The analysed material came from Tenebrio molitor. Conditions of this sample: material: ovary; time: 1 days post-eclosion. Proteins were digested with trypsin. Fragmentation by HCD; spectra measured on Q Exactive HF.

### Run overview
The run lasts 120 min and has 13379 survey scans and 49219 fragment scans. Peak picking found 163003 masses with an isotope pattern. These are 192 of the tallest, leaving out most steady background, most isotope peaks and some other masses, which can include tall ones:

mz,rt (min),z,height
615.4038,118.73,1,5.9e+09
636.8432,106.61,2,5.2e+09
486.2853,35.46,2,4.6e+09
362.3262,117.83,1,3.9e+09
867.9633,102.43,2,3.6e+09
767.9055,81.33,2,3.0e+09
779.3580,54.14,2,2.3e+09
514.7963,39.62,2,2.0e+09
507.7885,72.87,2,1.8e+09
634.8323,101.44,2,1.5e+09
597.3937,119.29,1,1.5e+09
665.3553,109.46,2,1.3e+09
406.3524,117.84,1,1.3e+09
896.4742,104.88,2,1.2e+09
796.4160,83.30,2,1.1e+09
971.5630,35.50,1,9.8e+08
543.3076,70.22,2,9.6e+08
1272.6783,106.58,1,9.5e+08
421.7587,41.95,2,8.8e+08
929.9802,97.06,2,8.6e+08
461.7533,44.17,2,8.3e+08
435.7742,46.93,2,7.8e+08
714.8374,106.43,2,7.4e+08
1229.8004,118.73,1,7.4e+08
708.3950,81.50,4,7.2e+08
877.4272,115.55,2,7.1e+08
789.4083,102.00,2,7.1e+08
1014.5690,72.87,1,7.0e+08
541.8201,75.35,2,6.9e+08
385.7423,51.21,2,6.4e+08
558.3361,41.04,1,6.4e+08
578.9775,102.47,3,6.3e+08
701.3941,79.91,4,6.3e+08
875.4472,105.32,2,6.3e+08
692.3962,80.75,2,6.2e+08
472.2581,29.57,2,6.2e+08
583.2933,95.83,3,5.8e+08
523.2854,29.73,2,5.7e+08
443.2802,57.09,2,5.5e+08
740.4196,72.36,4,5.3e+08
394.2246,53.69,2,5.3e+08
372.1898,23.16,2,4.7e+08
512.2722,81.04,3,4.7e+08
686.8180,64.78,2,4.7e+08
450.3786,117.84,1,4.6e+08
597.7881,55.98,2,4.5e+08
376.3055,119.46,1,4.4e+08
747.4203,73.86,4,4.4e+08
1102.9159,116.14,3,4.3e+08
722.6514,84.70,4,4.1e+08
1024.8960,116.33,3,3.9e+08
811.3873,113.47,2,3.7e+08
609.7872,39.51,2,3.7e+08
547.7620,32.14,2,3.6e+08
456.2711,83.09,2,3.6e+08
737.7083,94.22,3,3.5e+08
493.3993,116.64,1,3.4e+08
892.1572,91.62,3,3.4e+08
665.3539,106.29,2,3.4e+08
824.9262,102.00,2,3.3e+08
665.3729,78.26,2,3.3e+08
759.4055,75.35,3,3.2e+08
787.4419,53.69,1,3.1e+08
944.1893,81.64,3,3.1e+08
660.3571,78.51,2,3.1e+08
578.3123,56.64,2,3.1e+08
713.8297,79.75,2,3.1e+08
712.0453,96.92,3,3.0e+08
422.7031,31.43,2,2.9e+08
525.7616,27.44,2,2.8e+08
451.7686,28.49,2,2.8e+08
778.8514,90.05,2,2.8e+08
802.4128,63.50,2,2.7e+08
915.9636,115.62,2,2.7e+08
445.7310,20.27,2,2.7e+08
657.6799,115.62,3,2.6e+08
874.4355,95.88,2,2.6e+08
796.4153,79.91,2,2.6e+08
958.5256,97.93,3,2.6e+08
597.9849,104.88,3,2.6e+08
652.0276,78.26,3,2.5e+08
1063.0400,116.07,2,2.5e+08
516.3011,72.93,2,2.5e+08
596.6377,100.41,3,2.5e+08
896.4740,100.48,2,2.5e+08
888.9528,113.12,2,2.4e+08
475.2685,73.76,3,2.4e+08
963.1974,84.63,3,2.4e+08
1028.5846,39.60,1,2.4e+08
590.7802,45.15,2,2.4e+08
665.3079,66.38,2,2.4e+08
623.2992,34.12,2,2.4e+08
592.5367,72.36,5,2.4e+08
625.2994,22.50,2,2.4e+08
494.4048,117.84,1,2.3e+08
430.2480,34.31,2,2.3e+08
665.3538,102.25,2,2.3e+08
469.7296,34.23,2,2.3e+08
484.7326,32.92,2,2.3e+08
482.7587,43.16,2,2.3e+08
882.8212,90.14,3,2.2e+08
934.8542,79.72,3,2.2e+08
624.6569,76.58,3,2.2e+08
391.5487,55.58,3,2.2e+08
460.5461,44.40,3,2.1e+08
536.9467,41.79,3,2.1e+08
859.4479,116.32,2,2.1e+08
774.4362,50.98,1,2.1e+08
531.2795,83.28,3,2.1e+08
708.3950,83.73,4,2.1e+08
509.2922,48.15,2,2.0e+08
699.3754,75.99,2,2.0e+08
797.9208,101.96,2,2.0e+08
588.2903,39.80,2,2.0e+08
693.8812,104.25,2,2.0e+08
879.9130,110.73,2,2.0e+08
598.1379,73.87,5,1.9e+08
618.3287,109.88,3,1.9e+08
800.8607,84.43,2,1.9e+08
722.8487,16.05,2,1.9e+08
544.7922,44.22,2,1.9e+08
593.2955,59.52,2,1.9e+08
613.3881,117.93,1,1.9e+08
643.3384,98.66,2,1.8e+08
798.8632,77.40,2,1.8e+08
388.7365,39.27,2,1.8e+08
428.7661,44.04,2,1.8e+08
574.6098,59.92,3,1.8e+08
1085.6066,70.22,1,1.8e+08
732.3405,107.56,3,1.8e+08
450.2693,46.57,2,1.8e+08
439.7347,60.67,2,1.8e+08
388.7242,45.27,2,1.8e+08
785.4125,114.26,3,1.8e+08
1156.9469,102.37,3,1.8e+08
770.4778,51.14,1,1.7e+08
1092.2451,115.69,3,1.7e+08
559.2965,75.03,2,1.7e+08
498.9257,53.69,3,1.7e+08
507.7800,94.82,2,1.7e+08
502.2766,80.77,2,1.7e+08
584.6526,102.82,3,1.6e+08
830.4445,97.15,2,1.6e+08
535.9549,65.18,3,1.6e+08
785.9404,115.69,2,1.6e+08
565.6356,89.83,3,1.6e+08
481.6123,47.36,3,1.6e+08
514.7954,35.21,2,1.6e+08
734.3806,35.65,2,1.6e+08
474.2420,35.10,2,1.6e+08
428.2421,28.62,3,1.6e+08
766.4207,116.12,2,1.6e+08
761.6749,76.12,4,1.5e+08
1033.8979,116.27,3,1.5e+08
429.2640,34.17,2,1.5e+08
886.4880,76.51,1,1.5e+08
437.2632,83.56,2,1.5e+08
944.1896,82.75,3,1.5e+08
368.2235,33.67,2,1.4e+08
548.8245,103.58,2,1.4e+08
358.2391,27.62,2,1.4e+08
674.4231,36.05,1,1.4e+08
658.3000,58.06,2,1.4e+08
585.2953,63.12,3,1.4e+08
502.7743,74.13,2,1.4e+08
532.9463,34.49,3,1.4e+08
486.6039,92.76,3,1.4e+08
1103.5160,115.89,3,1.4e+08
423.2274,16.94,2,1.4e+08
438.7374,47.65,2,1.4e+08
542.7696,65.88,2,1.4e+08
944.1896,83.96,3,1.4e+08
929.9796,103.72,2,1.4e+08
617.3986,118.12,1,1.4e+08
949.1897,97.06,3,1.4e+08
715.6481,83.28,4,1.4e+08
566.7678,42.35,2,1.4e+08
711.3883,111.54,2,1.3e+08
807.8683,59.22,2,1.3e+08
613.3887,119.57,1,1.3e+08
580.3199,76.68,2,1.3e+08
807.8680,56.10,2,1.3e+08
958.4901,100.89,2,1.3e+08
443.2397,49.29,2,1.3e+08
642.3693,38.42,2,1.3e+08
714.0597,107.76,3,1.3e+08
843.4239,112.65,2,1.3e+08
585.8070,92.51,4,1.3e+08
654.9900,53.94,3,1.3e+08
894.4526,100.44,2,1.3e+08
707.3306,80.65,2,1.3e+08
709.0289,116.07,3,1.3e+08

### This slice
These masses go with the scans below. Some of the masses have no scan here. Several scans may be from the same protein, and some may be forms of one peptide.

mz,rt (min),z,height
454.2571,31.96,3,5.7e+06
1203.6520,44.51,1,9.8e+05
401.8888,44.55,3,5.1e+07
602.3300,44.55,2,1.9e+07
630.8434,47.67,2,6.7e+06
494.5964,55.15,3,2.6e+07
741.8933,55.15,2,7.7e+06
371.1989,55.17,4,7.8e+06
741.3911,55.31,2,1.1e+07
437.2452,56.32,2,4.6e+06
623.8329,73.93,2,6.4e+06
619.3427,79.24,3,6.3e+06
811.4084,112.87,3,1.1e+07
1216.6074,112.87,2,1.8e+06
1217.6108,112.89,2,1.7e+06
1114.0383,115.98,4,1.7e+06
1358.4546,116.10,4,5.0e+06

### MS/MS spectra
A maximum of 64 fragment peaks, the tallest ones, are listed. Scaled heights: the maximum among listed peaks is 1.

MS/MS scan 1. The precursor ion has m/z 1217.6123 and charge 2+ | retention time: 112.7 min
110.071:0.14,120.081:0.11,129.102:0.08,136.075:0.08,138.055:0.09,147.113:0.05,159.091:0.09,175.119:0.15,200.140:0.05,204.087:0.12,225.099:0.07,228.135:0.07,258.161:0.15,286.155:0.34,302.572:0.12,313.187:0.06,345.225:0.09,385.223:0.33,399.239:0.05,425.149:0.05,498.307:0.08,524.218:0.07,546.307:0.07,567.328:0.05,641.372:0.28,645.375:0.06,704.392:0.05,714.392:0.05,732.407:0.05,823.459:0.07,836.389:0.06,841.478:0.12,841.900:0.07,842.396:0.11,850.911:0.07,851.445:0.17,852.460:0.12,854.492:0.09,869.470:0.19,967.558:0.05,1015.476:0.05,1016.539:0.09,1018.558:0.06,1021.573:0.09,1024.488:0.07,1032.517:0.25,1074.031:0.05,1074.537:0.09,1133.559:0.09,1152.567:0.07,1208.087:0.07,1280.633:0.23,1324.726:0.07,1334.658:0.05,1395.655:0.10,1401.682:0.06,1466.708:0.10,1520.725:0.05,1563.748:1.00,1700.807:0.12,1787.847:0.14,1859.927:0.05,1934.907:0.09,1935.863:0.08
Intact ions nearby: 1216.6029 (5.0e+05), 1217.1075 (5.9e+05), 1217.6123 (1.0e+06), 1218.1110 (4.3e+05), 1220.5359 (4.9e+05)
Top candidate: WVVLFSHPADFTPVC(cam)TTELGR via the M+2 peak
Certainty: 0.99
From: 1-Cys peroxiredoxin (GEV33_013510, A0A8J6H714)
Matched peaks:
y14 1563.748
b2 286.155
b3 385.223
y9 1032.517
y11 1280.633
b7 869.470
y1 175.119
a2 258.161
immonium H 110.071
y16 1787.847
y15 1700.807
y15-17(2+) 842.396
immonium F 120.081
y12 1395.655
y3 345.225
y10 1133.559
y19(2+) M+1 1074.537
immonium W 159.091
y17 1934.907
b4 498.307
y15(2+) 850.911
parent-17(2+) 1208.087
y15-18(2+) 841.900
int(SH) 225.099
b5 645.375
y7 836.389
y19(2+) 1074.031
b6 732.407
b6-18 714.392

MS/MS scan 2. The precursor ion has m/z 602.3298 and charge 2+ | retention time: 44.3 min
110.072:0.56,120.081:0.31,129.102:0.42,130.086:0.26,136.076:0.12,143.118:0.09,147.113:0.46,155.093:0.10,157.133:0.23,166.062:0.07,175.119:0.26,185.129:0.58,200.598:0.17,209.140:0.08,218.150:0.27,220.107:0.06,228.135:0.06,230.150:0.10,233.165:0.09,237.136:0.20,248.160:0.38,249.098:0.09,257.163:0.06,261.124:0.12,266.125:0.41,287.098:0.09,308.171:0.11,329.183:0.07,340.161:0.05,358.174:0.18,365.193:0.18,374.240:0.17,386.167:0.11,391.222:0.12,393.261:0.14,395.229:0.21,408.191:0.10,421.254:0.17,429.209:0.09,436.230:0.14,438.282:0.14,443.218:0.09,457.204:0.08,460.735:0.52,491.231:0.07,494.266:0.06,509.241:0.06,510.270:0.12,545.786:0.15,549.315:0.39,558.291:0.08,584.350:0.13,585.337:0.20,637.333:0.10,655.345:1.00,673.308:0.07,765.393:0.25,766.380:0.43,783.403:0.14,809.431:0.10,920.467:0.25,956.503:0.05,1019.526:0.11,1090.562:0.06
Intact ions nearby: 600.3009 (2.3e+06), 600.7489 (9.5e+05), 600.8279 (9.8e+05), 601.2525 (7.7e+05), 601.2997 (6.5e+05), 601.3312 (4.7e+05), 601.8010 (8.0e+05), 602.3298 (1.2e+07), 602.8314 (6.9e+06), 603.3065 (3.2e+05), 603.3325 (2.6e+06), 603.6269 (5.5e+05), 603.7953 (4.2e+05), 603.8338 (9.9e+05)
Top candidate: IAVHQPYFTK
Certainty: 0.99
From: 1-Cys peroxiredoxin (GEV33_013510, A0A8J6H714)
Matched peaks:
y5 655.345
b2 185.129
immonium H 110.072
y7(2+) 460.735
y1 147.113
y6-17 766.380
y1-18 129.102
int(HQ) 266.125
b5 549.315
y2 248.160
immonium F 120.081
y1-17 130.086
y7 920.467
y6-18 765.393
a2 157.133
y3 395.229
int(VH) 237.136
int(VHQ) 365.193
b4 421.254
y9(2+) 545.786
int(AVHQ) 436.230
y6 783.403
a4 393.261
immonium Y 136.076
y8(2+) 510.270
int(PY) 261.124
y8 1019.526
int(AVH) 308.171
y2-18 230.150
y5-18 637.333
int(PYF) 408.191
b7 809.431
y4 558.291
int(VH-28) 209.140
int(PYFT) 509.241
y9 1090.562
b8 956.503

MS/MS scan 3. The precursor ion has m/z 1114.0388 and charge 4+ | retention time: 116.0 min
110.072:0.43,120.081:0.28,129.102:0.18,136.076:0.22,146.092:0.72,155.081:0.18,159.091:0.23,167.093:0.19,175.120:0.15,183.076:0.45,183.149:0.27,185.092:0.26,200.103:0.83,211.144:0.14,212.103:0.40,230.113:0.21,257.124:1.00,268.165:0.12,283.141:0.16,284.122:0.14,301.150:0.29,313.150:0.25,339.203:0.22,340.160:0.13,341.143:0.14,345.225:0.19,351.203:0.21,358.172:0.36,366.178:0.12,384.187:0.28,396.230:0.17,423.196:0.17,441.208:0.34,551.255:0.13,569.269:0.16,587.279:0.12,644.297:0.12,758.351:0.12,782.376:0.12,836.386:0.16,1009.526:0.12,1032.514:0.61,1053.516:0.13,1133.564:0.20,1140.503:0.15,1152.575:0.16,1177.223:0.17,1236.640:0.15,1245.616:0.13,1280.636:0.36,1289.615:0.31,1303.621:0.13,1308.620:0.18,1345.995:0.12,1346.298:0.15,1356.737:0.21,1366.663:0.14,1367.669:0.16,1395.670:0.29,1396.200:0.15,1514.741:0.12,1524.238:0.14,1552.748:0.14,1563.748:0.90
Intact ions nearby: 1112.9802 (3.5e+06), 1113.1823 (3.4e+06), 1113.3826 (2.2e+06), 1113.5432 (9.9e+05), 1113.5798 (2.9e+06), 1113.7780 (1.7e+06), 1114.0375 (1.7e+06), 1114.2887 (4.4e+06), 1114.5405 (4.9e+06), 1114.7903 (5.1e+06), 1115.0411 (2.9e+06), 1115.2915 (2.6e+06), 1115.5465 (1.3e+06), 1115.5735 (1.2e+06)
Top candidate: (cam)-AQTTQGPIQFYDWQGDKWVVLFSHPADFTPVC(cam)TTELGR
Certainty: 0.30
From: 1-Cys peroxiredoxin (GEV33_013510, A0A8J6H714), if the peptide is right
Matched peaks:
b2 257.124
y14 1563.748
y9 1032.514
immonium H 110.072
int(QT-18) 212.103
b3 358.172
y11 1280.636
b4-18 441.208
y33(3+) 1289.615
y12 1395.670
int(GDK) 301.150
immonium F 120.081
int(TQGP) 384.187
int(PI-28) 183.149
immonium W 159.091
int(PIQ) 339.203
immonium Y 136.076
int(QT) 230.113
y10 1133.564
y3 345.225
int(GP) 155.081
int(QGP) 283.141
b5-18 569.269
y7 836.386
y1 175.120
int(PI) 211.144
b3-17 341.143
y24(2+) 1366.663
int(PAD) 284.122
b3-18 340.160
b5 587.279
b6 644.297
y14(2+) 782.376
int(GPI) 268.165
y26-18(2+) 1514.741

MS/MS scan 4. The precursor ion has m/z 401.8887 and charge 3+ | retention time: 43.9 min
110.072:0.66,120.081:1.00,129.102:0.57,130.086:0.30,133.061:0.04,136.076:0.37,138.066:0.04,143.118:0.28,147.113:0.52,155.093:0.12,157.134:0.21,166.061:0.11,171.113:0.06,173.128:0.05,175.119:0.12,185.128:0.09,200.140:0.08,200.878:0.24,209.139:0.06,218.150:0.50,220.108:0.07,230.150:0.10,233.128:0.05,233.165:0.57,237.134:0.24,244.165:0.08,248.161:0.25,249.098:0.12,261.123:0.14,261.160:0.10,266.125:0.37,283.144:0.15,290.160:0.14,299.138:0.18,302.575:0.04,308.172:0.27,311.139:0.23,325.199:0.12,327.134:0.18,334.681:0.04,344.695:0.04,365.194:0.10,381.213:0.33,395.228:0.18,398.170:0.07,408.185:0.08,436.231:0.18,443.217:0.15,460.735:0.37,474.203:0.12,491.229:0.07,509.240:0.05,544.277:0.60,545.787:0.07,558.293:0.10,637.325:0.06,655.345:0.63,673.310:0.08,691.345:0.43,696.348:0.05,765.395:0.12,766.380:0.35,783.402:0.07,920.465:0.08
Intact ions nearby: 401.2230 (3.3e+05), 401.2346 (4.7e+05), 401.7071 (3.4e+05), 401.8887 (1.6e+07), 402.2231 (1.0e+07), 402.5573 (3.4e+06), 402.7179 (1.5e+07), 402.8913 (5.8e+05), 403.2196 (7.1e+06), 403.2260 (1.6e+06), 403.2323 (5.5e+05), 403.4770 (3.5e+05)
Same neutral mass as scan 2, at another charge and at about the same time. Recurring here: that scan's y2, y3, y4, y5, y6, y7, y7(2+) and y9(2+).
Top candidate: IAVHQPYFTK
Certainty: 0.99
From: 1-Cys peroxiredoxin (GEV33_013510, A0A8J6H714)
Matched peaks:
immonium F 120.081
immonium H 110.072
y5 655.345
y1-18 129.102
y1 147.113
int(HQ) 266.125
immonium Y 136.076
y7(2+) 460.735
y6-17 766.380
y1-17 130.086
int(AV-28) 143.118
int(AVH) 308.172
y2 248.161
int(VH) 237.134
int(YF) 311.139
a2 157.134
int(AVHQ) 436.231
y3 395.228
int(YF-28) 283.144
int(PY) 261.123
y6-18 765.395
y2-18 230.150
y4 558.293
int(VHQ) 365.194
b2 185.128
y7 920.465
y6 783.402
y9(2+) 545.787
int(AV) 171.113
int(VH-28) 209.139
int(PYFT) 509.240
int(PY-28) 233.128

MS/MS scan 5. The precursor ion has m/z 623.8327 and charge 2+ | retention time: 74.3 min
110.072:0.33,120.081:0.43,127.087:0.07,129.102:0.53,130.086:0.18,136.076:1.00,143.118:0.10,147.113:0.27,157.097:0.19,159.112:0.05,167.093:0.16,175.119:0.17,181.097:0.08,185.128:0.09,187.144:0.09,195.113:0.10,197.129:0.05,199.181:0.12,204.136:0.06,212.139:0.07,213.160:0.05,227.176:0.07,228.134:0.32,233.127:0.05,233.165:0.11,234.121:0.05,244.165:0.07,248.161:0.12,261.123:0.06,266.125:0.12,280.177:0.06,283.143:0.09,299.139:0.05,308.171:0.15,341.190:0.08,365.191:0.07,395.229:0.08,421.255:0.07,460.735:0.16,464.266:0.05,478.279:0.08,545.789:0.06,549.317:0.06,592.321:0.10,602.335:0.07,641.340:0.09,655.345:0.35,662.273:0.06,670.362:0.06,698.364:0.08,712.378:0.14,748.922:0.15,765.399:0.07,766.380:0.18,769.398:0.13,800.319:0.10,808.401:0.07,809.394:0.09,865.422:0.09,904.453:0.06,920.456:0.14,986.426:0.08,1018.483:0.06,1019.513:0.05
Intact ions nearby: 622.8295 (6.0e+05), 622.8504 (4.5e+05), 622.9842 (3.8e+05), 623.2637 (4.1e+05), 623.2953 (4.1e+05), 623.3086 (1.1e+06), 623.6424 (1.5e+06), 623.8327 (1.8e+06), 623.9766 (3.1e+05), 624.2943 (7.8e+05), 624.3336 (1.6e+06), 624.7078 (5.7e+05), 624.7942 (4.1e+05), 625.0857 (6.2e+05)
Compared with scan 2, this peptide measures about 43.01 Da heavier. The peaks in common include that scan's y1, y2, y3, y5, y7, y7(2+) and y9(2+). Moved by the same mass: that scan's b2 to 228.134, b4 to 464.266, b5 to 592.321.
Top candidate: (carb)-IAVHQPYFTK
Certainty: 0.90
From: 1-Cys peroxiredoxin (GEV33_013510, A0A8J6H714)
Matched peaks:
immonium Y 136.076
a1 129.102
immonium F 120.081
y5 655.345
immonium H 110.072
b2 228.134
y1 147.113
b1 157.097
y6-17 766.380
y1-17 130.086
y7(2+) 460.735
int(AVH) 308.171
y7 920.456
y2 248.161
int(HQ) 266.125
b5 592.321
y3 395.229
y6-18 765.399
int(VHQ) 365.191
int(PY) 261.123
y9(2+) 545.789
b4 464.266
int(PY-28) 233.127

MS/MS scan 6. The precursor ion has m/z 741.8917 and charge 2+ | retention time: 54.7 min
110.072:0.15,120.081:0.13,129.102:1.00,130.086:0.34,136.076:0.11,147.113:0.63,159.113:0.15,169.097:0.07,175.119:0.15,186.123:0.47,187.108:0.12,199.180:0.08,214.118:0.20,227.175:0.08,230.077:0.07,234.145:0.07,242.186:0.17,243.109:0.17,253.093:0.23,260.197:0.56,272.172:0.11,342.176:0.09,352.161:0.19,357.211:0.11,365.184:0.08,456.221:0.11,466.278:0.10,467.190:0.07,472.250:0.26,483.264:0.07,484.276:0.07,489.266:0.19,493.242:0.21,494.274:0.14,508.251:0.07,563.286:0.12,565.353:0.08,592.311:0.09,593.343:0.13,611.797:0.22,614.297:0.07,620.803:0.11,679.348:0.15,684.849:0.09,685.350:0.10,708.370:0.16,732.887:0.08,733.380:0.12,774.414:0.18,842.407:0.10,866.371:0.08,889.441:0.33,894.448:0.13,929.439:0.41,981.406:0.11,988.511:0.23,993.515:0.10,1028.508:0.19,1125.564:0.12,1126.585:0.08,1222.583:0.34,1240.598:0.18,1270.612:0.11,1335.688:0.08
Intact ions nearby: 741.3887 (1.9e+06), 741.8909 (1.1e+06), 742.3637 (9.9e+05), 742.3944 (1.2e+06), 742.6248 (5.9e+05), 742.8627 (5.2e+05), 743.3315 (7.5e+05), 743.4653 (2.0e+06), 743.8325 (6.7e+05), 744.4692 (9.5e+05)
Top candidate: LKDHVDWVNDIK via the M+1 peak
Certainty: 0.99
From: 1-Cys peroxiredoxin (GEV33_013510, A0A8J6H714)
Matched peaks:
y1-18 129.102
y1 147.113
y2 260.197
int(VN-28) 186.123
b10 1222.583
y1-17 130.086
y7 889.441
y8 988.511
int(DH) 253.093
b10(2+) 611.797
int(VN) 214.118
y4 489.266
int(DHV) 352.161
y10 1240.598
y6 774.414
b2 242.186
b6 708.370
immonium H 110.072
b4 494.274
b5 593.343
b7 894.448
y9(2+) 563.286
y9 1125.564
b3 357.211
y10(2+) 620.803
a4 466.278
y11(2+) M+1 685.350
b8 993.515
y11(2+) 684.849
parent-17(2+) 732.887
int(DHVD) 467.190
int(ND) 230.077

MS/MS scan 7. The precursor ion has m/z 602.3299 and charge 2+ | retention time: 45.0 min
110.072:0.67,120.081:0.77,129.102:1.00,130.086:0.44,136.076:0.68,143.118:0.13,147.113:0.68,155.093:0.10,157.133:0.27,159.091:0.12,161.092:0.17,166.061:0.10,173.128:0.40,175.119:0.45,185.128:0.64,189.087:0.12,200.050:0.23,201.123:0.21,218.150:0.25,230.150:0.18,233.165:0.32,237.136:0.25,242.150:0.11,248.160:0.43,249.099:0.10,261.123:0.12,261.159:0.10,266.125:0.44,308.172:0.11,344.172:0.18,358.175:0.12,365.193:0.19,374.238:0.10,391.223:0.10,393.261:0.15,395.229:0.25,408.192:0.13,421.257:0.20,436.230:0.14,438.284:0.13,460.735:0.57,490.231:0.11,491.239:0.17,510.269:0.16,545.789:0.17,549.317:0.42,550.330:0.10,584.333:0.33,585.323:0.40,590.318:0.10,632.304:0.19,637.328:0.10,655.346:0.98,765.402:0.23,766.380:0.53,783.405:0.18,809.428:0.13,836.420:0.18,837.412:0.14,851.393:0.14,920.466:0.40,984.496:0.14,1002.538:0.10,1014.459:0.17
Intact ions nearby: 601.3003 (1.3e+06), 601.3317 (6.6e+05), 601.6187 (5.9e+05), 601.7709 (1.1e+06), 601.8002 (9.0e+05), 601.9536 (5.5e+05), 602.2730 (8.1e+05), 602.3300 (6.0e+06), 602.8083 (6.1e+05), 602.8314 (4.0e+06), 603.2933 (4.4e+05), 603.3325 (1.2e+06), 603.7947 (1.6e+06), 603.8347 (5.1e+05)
Same precursor as scan 2. The peaks in common include scan 2's y2, y3, y5, y6, y7, y7(2+), y8(2+) and y9(2+).
Top candidate: IAVHQPYFTK
Certainty: 0.99
From: 1-Cys peroxiredoxin (GEV33_013510, A0A8J6H714)
Matched peaks:
y1-18 129.102
y5 655.346
immonium F 120.081
y1 147.113
immonium Y 136.076
immonium H 110.072
b2 185.128
y7(2+) 460.735
y6-17 766.380
y1-17 130.086
int(HQ) 266.125
y2 248.160
b5 549.317
y7 920.466
a2 157.133
y3 395.229
int(VH) 237.136
b4 421.257
int(VHQ) 365.193
y6 783.405
y2-18 230.150
y9(2+) 545.789
y8(2+) 510.269
a4 393.261
int(AVHQ) 436.230
b7 809.428
int(PYF) 408.192
int(PY) 261.123
int(AVH) 308.172
y5-18 637.328

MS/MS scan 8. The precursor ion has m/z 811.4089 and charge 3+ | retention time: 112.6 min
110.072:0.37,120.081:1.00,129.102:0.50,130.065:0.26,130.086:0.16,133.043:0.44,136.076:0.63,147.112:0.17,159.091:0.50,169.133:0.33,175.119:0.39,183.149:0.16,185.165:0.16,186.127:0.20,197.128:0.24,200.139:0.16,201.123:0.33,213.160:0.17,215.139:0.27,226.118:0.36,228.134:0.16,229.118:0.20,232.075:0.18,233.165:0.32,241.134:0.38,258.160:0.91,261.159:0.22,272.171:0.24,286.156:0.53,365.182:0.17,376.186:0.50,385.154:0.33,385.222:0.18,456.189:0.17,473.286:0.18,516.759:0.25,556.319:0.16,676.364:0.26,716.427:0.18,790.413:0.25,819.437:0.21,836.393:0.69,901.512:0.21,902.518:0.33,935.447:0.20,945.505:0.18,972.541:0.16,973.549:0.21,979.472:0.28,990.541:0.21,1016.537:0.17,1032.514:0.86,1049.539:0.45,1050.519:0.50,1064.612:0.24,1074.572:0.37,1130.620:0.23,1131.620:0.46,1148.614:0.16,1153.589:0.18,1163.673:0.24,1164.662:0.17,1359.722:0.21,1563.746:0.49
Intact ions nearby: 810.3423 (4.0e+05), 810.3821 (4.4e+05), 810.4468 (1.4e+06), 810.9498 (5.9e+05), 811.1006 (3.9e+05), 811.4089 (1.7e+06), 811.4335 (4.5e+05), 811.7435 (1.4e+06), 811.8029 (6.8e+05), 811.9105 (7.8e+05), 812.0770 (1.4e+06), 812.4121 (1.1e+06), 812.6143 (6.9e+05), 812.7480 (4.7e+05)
Top candidate: WVVLFSHPADFTPVC(cam)TTELGR
Certainty: 0.90
From: 1-Cys peroxiredoxin (GEV33_013510, A0A8J6H714)
Matched peaks:
immonium F 120.081
a2 258.160
y9 1032.514
y7 836.393
b2 286.156
immonium W 159.091
y14 1563.746
immonium C(cam) 133.043
y1 175.119
immonium H 110.072
y6 676.364
y9(2+) 516.759
b3 385.222
Likely co-fragmented peptide: FLDLGTASVLEGQLR (2+, m/z 809.95): b2 261.159, b3 376.186, y4 473.286, y8 901.512, y9 972.541, y11 1130.620

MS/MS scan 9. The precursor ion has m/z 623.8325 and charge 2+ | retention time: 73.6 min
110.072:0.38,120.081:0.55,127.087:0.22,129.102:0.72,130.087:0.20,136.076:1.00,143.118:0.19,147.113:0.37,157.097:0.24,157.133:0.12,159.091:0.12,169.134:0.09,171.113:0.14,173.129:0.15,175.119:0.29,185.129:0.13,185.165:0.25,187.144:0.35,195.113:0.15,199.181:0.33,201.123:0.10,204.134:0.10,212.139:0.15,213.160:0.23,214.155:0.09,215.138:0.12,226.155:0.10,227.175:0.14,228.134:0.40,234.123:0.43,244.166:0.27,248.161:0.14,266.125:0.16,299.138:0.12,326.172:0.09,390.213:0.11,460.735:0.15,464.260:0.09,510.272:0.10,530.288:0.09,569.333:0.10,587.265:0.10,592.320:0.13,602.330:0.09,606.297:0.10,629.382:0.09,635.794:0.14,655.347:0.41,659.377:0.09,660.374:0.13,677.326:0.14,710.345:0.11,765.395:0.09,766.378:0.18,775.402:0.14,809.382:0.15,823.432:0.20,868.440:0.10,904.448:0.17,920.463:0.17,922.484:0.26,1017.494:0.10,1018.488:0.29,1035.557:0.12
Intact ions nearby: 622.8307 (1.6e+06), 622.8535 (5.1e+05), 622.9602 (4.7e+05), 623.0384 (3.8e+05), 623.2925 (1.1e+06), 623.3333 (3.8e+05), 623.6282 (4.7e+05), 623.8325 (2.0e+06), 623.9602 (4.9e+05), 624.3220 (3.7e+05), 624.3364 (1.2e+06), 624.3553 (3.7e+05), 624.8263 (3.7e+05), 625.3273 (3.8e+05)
Same precursor as scan 5. Recurring here: scan 5's b2, b4, b5, y1, y2, y5, y7 and y7(2+).
Top candidate: (carb)-IAVHQPYFTK
Certainty: 0.85
From: 1-Cys peroxiredoxin (GEV33_013510, A0A8J6H714)
Matched peaks:
immonium Y 136.076
a1 129.102
immonium F 120.081
y5 655.347
b2 228.134
immonium H 110.072
y1 147.113
b1 157.097
y1-17 130.087
int(AV-28) 143.118
y6-17 766.378
y7 920.463
int(HQ) 266.125
y7(2+) 460.735
int(AV) 171.113
y2 248.161
b5 592.320
y8(2+) 510.272
y6-18 765.395
b4 464.260

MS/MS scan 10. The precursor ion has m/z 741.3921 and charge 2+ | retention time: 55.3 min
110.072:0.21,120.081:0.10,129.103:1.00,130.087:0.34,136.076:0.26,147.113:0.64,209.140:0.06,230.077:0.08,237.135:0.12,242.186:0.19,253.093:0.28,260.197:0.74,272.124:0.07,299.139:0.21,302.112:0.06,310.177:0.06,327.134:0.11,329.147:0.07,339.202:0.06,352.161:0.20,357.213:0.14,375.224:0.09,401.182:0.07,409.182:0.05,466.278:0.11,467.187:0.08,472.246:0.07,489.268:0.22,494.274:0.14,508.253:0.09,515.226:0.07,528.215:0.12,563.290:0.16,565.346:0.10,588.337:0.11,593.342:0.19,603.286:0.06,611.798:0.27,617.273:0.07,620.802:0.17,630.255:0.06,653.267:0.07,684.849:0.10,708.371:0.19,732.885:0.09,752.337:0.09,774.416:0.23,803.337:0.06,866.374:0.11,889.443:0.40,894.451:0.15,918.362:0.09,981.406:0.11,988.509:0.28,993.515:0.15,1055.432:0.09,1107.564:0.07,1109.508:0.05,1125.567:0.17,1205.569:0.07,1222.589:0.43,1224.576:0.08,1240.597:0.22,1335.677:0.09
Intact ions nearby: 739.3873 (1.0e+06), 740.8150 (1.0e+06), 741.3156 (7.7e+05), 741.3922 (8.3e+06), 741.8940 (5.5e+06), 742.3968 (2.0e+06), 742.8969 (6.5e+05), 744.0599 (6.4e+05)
Top candidate: LKDHVDWVNDIK
Certainty: 0.99
From: 1-Cys peroxiredoxin (GEV33_013510, A0A8J6H714)
Matched peaks:
y1-18 129.103
y2 260.197
y1 147.113
b10 1222.589
y7 889.443
y1-17 130.087
int(DH) 253.093
y8 988.509
b10(2+) 611.798
y6 774.416
y10 1240.597
y4 489.268
immonium H 110.072
int(DHV) 352.161
b6 708.371
b5 593.342
b2 242.186
y9 1125.567
y10(2+) 620.802
y9(2+) 563.290
b7 894.451
b8 993.515
b4 494.274
b3 357.213
int(HV) 237.135
y5 588.337
a4 466.278
a5 565.346
y11(2+) 684.849
y3 375.224
b11 1335.677
parent-17(2+) 732.885
int(DHVD) 467.187
int(ND) 230.077
int(VDW) 401.182
b9 1107.564
int(VND) 329.147
b10-17 1205.569
int(DWVN) 515.226
b3-18 339.202
b10-17(2+) 603.286
int(DW) 302.112
int(HV-28) 209.140
Likely co-fragmented peptide: YYVHDADFC(cam)YK (2+, m/z 740.81): y2 310.177, b2 327.134, y4 617.273, y6 803.337, y7 918.362, y8 1055.432

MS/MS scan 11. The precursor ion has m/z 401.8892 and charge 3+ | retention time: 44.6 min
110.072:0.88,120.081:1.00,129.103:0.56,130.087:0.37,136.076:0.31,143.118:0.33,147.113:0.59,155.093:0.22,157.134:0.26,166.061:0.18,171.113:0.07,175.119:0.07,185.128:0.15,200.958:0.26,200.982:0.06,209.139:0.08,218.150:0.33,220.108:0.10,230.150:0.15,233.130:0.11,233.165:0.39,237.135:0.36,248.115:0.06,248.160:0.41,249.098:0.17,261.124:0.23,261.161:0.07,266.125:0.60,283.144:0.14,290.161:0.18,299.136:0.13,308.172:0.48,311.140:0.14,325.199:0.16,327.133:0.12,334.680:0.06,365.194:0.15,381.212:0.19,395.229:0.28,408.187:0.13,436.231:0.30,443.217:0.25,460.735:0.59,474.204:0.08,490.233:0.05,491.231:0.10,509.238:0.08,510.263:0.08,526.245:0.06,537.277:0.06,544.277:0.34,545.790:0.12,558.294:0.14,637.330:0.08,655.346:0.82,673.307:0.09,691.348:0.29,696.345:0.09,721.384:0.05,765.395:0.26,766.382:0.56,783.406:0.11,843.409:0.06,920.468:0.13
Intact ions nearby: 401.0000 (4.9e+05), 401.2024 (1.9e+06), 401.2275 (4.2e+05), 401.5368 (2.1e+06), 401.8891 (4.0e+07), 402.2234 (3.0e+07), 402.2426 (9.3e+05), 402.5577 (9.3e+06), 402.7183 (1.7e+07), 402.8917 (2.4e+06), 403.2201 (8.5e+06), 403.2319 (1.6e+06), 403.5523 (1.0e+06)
Same neutral mass as scan 7, at another charge and at about the same time. Recurring here: scan 7's y1, y2, y3, y5, y6, y7, y7(2+) and y9(2+).
Top candidate: IAVHQPYFTK
Certainty: 0.99
From: 1-Cys peroxiredoxin (GEV33_013510, A0A8J6H714)
Matched peaks:
immonium F 120.081
immonium H 110.072
y5 655.346
int(HQ) 266.125
y1 147.113
y7(2+) 460.735
y1-18 129.103
y6-17 766.382
int(AVH) 308.172
y2 248.160
y1-17 130.087
int(VH) 237.135
int(AV-28) 143.118
immonium Y 136.076
int(AVHQ) 436.231
y3 395.229
a2 157.134
y6-18 765.395
int(PY) 261.124
y2-18 230.150
b2 185.128
int(VHQ) 365.194
int(YF) 311.140
y4 558.294
int(YF-28) 283.144
y7 920.468
y9(2+) 545.790
y6 783.406
int(PY-28) 233.130
y5-18 637.330
int(PYFT) 509.238
int(VH-28) 209.139
int(AV) 171.113
y9-17(2+) 537.277
int(HQPY) 526.245

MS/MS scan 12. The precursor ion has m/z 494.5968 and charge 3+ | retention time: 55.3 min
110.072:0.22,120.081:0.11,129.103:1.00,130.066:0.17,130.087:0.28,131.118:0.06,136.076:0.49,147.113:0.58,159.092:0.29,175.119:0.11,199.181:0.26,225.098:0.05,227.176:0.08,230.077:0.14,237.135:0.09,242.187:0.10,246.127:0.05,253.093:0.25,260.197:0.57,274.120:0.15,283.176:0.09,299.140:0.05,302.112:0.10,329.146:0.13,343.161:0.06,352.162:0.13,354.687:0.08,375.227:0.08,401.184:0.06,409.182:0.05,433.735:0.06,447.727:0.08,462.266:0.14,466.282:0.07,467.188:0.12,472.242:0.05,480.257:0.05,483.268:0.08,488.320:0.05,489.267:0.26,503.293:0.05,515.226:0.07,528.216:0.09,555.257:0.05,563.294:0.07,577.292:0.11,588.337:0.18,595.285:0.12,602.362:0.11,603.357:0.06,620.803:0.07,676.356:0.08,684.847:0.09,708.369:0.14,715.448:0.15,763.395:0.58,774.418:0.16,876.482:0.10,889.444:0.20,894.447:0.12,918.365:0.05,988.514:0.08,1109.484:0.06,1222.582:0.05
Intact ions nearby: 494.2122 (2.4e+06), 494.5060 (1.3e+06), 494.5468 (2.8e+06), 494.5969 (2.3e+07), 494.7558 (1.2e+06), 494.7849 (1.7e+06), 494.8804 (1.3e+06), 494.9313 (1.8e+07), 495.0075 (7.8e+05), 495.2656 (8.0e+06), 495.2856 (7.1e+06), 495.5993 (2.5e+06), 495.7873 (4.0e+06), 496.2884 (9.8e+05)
Same neutral mass as scan 10, at another charge and at about the same time. The peaks in common include scan 10's y4, y5, y6, y7, y8, y9(2+), y10(2+) and y11(2+).
Top candidate: LKDHVDWVNDIK
Certainty: 0.99
From: 1-Cys peroxiredoxin (GEV33_013510, A0A8J6H714)
Matched peaks:
y1-18 129.103
y1 147.113
y2 260.197
immonium W 159.092
y1-17 130.087
y4 489.267
immonium H 110.072
y7 889.444
y5 588.337
y6 774.418
b6 708.369
int(VND) 329.146
int(DHV) 352.162
b7 894.447
int(DHVD) 467.188
b2 242.187
y11(2+) 684.847
b6(2+) 354.687
y3 375.227
b7(2+) 447.727
y8 988.514
y9(2+) 563.294
int(DWVN) 515.226
y10(2+) 620.803
int(VDW) 401.184
int(NDI) 343.161
int(KDHV) 480.257
y4-17 472.242
b10 1222.582

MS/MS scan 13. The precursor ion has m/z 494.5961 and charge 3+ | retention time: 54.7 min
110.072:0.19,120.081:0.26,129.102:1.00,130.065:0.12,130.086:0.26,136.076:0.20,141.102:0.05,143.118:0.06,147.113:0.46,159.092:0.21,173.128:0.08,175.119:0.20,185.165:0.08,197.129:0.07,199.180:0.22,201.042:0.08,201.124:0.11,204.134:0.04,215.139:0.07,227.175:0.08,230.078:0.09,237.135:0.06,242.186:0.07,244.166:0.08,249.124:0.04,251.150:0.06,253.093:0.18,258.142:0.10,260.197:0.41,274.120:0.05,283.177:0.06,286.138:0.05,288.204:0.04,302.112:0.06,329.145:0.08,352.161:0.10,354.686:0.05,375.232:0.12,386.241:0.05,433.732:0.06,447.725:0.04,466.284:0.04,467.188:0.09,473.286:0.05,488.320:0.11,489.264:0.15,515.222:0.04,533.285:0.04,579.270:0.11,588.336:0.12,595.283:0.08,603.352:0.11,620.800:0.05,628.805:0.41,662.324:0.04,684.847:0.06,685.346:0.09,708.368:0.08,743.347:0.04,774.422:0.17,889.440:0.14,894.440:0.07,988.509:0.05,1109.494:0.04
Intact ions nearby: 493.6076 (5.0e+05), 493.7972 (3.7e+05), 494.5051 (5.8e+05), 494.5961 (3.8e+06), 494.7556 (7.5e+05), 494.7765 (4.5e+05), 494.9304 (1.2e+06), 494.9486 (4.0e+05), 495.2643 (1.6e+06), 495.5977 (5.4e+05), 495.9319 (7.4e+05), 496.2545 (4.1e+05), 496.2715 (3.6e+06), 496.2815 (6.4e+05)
The same precursor as scan 12. The peaks in common include scan 12's y1, y2, y4, y5, y7, y8, y10(2+) and y11(2+).
Top candidate: LKDHVDWVNDIK
Certainty: 0.99
From: 1-Cys peroxiredoxin (GEV33_013510, A0A8J6H714)
Matched peaks:
y1-18 129.102
y1 147.113
y2 260.197
y1-17 130.086
immonium W 159.092
immonium H 110.072
y4 489.264
y7 889.440
y5 588.336
int(DHV) 352.161
y11(2+) M+1 685.346
int(DHVD) 467.188
b6 708.368
int(VND) 329.145
b7 894.440
b2 242.186
y11(2+) 684.847
b6(2+) 354.686
y8 988.509
y10(2+) 620.800
b7(2+) 447.725
int(DWVN) 515.222

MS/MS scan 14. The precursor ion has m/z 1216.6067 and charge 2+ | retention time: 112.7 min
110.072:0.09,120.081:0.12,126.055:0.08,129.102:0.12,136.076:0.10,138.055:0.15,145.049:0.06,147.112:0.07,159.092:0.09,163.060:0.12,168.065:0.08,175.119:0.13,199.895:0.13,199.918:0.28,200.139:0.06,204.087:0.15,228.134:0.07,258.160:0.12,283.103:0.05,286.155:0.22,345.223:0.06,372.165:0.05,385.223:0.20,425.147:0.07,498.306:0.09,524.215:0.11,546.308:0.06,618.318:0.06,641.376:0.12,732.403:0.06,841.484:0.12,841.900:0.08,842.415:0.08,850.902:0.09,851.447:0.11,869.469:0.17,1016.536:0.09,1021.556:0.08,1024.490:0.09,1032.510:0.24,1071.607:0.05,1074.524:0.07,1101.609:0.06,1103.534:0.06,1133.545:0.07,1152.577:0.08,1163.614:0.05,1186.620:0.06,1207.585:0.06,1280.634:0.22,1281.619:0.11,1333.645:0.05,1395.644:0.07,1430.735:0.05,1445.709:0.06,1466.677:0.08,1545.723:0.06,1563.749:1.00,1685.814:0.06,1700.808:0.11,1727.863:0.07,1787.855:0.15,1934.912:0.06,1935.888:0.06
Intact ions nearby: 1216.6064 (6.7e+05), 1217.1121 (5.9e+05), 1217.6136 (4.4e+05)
Same neutral mass as scan 8, in a different charge state and at about the same time. The peaks in common include scan 8's b2, b3, y1, y9 and y14.
Top candidate: WVVLFSHPADFTPVC(cam)TTELGR
Certainty: 0.99
From: 1-Cys peroxiredoxin (GEV33_013510, A0A8J6H714)
Matched peaks:
y14 1563.749
y9 1032.510
y11 1280.634
b2 286.155
b3 385.223
b7 869.469
y16 1787.855
y1 175.119
a2 258.160
immonium F 120.081
y15 1700.808
b11-18 1281.619
b7-18 851.447
immonium H 110.072
y15(2+) 850.902
y18(2+) 1024.490
immonium W 159.092
b4 498.306
b10 1152.577
y15-18(2+) 841.900
y13 1466.677
y10 1133.545
y12 1395.644
y3 345.223
b6 732.403
y14-18 1545.723
parent-18(2+) 1207.585
y17 1934.912
int(FSH) 372.165

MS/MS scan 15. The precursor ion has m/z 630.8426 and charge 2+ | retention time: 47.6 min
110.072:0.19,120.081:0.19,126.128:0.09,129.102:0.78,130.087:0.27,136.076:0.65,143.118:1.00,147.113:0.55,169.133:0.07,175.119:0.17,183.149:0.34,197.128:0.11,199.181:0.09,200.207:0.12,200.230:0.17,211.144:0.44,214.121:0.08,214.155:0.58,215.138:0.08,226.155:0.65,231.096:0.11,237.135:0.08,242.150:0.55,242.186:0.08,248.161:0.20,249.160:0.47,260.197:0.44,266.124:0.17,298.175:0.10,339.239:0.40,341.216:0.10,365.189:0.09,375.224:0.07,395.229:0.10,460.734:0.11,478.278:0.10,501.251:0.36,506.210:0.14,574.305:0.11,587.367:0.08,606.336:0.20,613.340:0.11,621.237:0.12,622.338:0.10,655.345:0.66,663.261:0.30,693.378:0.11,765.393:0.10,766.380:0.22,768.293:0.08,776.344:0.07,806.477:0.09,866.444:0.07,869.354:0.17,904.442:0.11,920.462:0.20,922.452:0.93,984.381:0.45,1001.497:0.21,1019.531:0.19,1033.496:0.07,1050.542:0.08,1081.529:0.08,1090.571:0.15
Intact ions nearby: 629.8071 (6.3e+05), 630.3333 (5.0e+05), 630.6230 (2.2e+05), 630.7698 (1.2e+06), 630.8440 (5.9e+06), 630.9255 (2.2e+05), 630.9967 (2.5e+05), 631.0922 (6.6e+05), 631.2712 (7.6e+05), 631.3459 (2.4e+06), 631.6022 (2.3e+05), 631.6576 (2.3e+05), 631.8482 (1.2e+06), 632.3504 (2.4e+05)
Relative to scan 11, this peptide measures about 57.02 Da heavier. Shared peaks include that scan's y1, y2, y3, y5, y7 and y7(2+). Shifted by that mass: that scan's b2 to 242.150.
Top candidate: (cam)-IAVHQPYFTK
Certainty: 0.70
From: 1-Cys peroxiredoxin (GEV33_013510, A0A8J6H714), if the peptide is right
Matched peaks:
a1 143.118
y1-18 129.102
y5 655.345
immonium Y 136.076
a2 214.155
b2 242.150
y1 147.113
y1-17 130.087
y6-17 766.380
b5 606.336
y7 920.462
y2 248.161
immonium H 110.072
immonium F 120.081
y8 1019.531
int(HQ) 266.124
y9 1090.571
y7(2+) 460.734
b4 478.278
y6-18 765.393
b3 341.216
y3 395.229
int(VH) 237.135
b7 866.444

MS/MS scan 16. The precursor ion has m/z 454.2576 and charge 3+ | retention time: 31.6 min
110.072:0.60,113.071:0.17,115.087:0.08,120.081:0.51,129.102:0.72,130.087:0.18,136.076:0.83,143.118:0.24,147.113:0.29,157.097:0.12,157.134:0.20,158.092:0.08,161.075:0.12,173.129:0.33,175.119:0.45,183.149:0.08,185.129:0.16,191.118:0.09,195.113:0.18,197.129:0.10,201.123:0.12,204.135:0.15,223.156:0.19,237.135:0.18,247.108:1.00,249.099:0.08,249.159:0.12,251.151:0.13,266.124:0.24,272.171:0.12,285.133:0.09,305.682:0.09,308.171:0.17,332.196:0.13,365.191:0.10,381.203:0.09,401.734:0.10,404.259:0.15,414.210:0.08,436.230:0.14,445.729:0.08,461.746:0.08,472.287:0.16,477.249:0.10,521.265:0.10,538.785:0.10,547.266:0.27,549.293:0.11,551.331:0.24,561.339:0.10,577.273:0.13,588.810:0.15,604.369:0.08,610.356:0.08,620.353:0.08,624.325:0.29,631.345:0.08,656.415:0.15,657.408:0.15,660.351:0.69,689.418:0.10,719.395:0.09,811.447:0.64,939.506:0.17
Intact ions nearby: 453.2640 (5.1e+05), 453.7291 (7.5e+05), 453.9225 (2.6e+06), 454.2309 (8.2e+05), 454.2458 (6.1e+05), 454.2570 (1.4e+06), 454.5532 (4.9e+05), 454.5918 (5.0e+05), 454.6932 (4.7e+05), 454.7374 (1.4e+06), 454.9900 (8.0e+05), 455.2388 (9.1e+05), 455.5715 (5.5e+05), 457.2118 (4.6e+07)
Top candidate: IAVHQPYFTKR via the M+1 peak
Certainty: 0.99
From: 1-Cys peroxiredoxin (GEV33_013510, A0A8J6H714)
Matched peaks:
immonium Y 136.076
y6 811.447
immonium H 110.072
immonium F 120.081
y1 175.119
y4 551.331
a2 157.134
int(AVH) 308.171
y7 939.506
b2 185.129
y3 404.259
int(AVHQ) 436.230
int(VHQ) 365.191
y8(2+) 538.785
y1-17 158.092
y7-17(2+) 461.746

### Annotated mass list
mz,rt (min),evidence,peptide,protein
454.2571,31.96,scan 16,IAVHQPYFTKR via the M+1 peak,1-Cys peroxiredoxin (A0A8J6H714)
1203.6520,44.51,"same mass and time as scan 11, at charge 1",IAVHQPYFTK,1-Cys peroxiredoxin (A0A8J6H714)
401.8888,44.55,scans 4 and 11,IAVHQPYFTK,1-Cys peroxiredoxin (A0A8J6H714)
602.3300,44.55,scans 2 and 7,IAVHQPYFTK,1-Cys peroxiredoxin (A0A8J6H714)
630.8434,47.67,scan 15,(cam)-IAVHQPYFTK (uncertain),"1-Cys peroxiredoxin (A0A8J6H714), if the peptide is right"
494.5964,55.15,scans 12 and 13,LKDHVDWVNDIK,1-Cys peroxiredoxin (A0A8J6H714)
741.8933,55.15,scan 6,LKDHVDWVNDIK via the M+1 peak,1-Cys peroxiredoxin (A0A8J6H714)
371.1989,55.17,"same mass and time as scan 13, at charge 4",LKDHVDWVNDIK,1-Cys peroxiredoxin (A0A8J6H714)
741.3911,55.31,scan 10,LKDHVDWVNDIK,1-Cys peroxiredoxin (A0A8J6H714)
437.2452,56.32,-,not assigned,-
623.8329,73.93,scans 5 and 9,(carb)-IAVHQPYFTK,1-Cys peroxiredoxin (A0A8J6H714)
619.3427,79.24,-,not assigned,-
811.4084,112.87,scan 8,WVVLFSHPADFTPVC(cam)TTELGR,1-Cys peroxiredoxin (A0A8J6H714)
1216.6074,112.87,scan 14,WVVLFSHPADFTPVC(cam)TTELGR,1-Cys peroxiredoxin (A0A8J6H714)
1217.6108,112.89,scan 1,WVVLFSHPADFTPVC(cam)TTELGR via the M+2 peak,1-Cys peroxiredoxin (A0A8J6H714)
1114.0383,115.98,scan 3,(cam)-AQTTQGPIQFYDWQGDKWVVLFSHPADFTPVC(cam)TTELGR (only a guess),"1-Cys peroxiredoxin (A0A8J6H714), if the peptide is right"
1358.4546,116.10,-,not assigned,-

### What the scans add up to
- Scans 1, 2, 4, 5, 6, 7, 8, 9, 10, 11, 12, 13, 14 and 16: 4 peptides of 1-Cys peroxiredoxin (GEV33_013510, A0A8J6H714). These scans cover residues 31-62 and 74-85 of its 224 residues. Scans 3 and 15 may belong here too.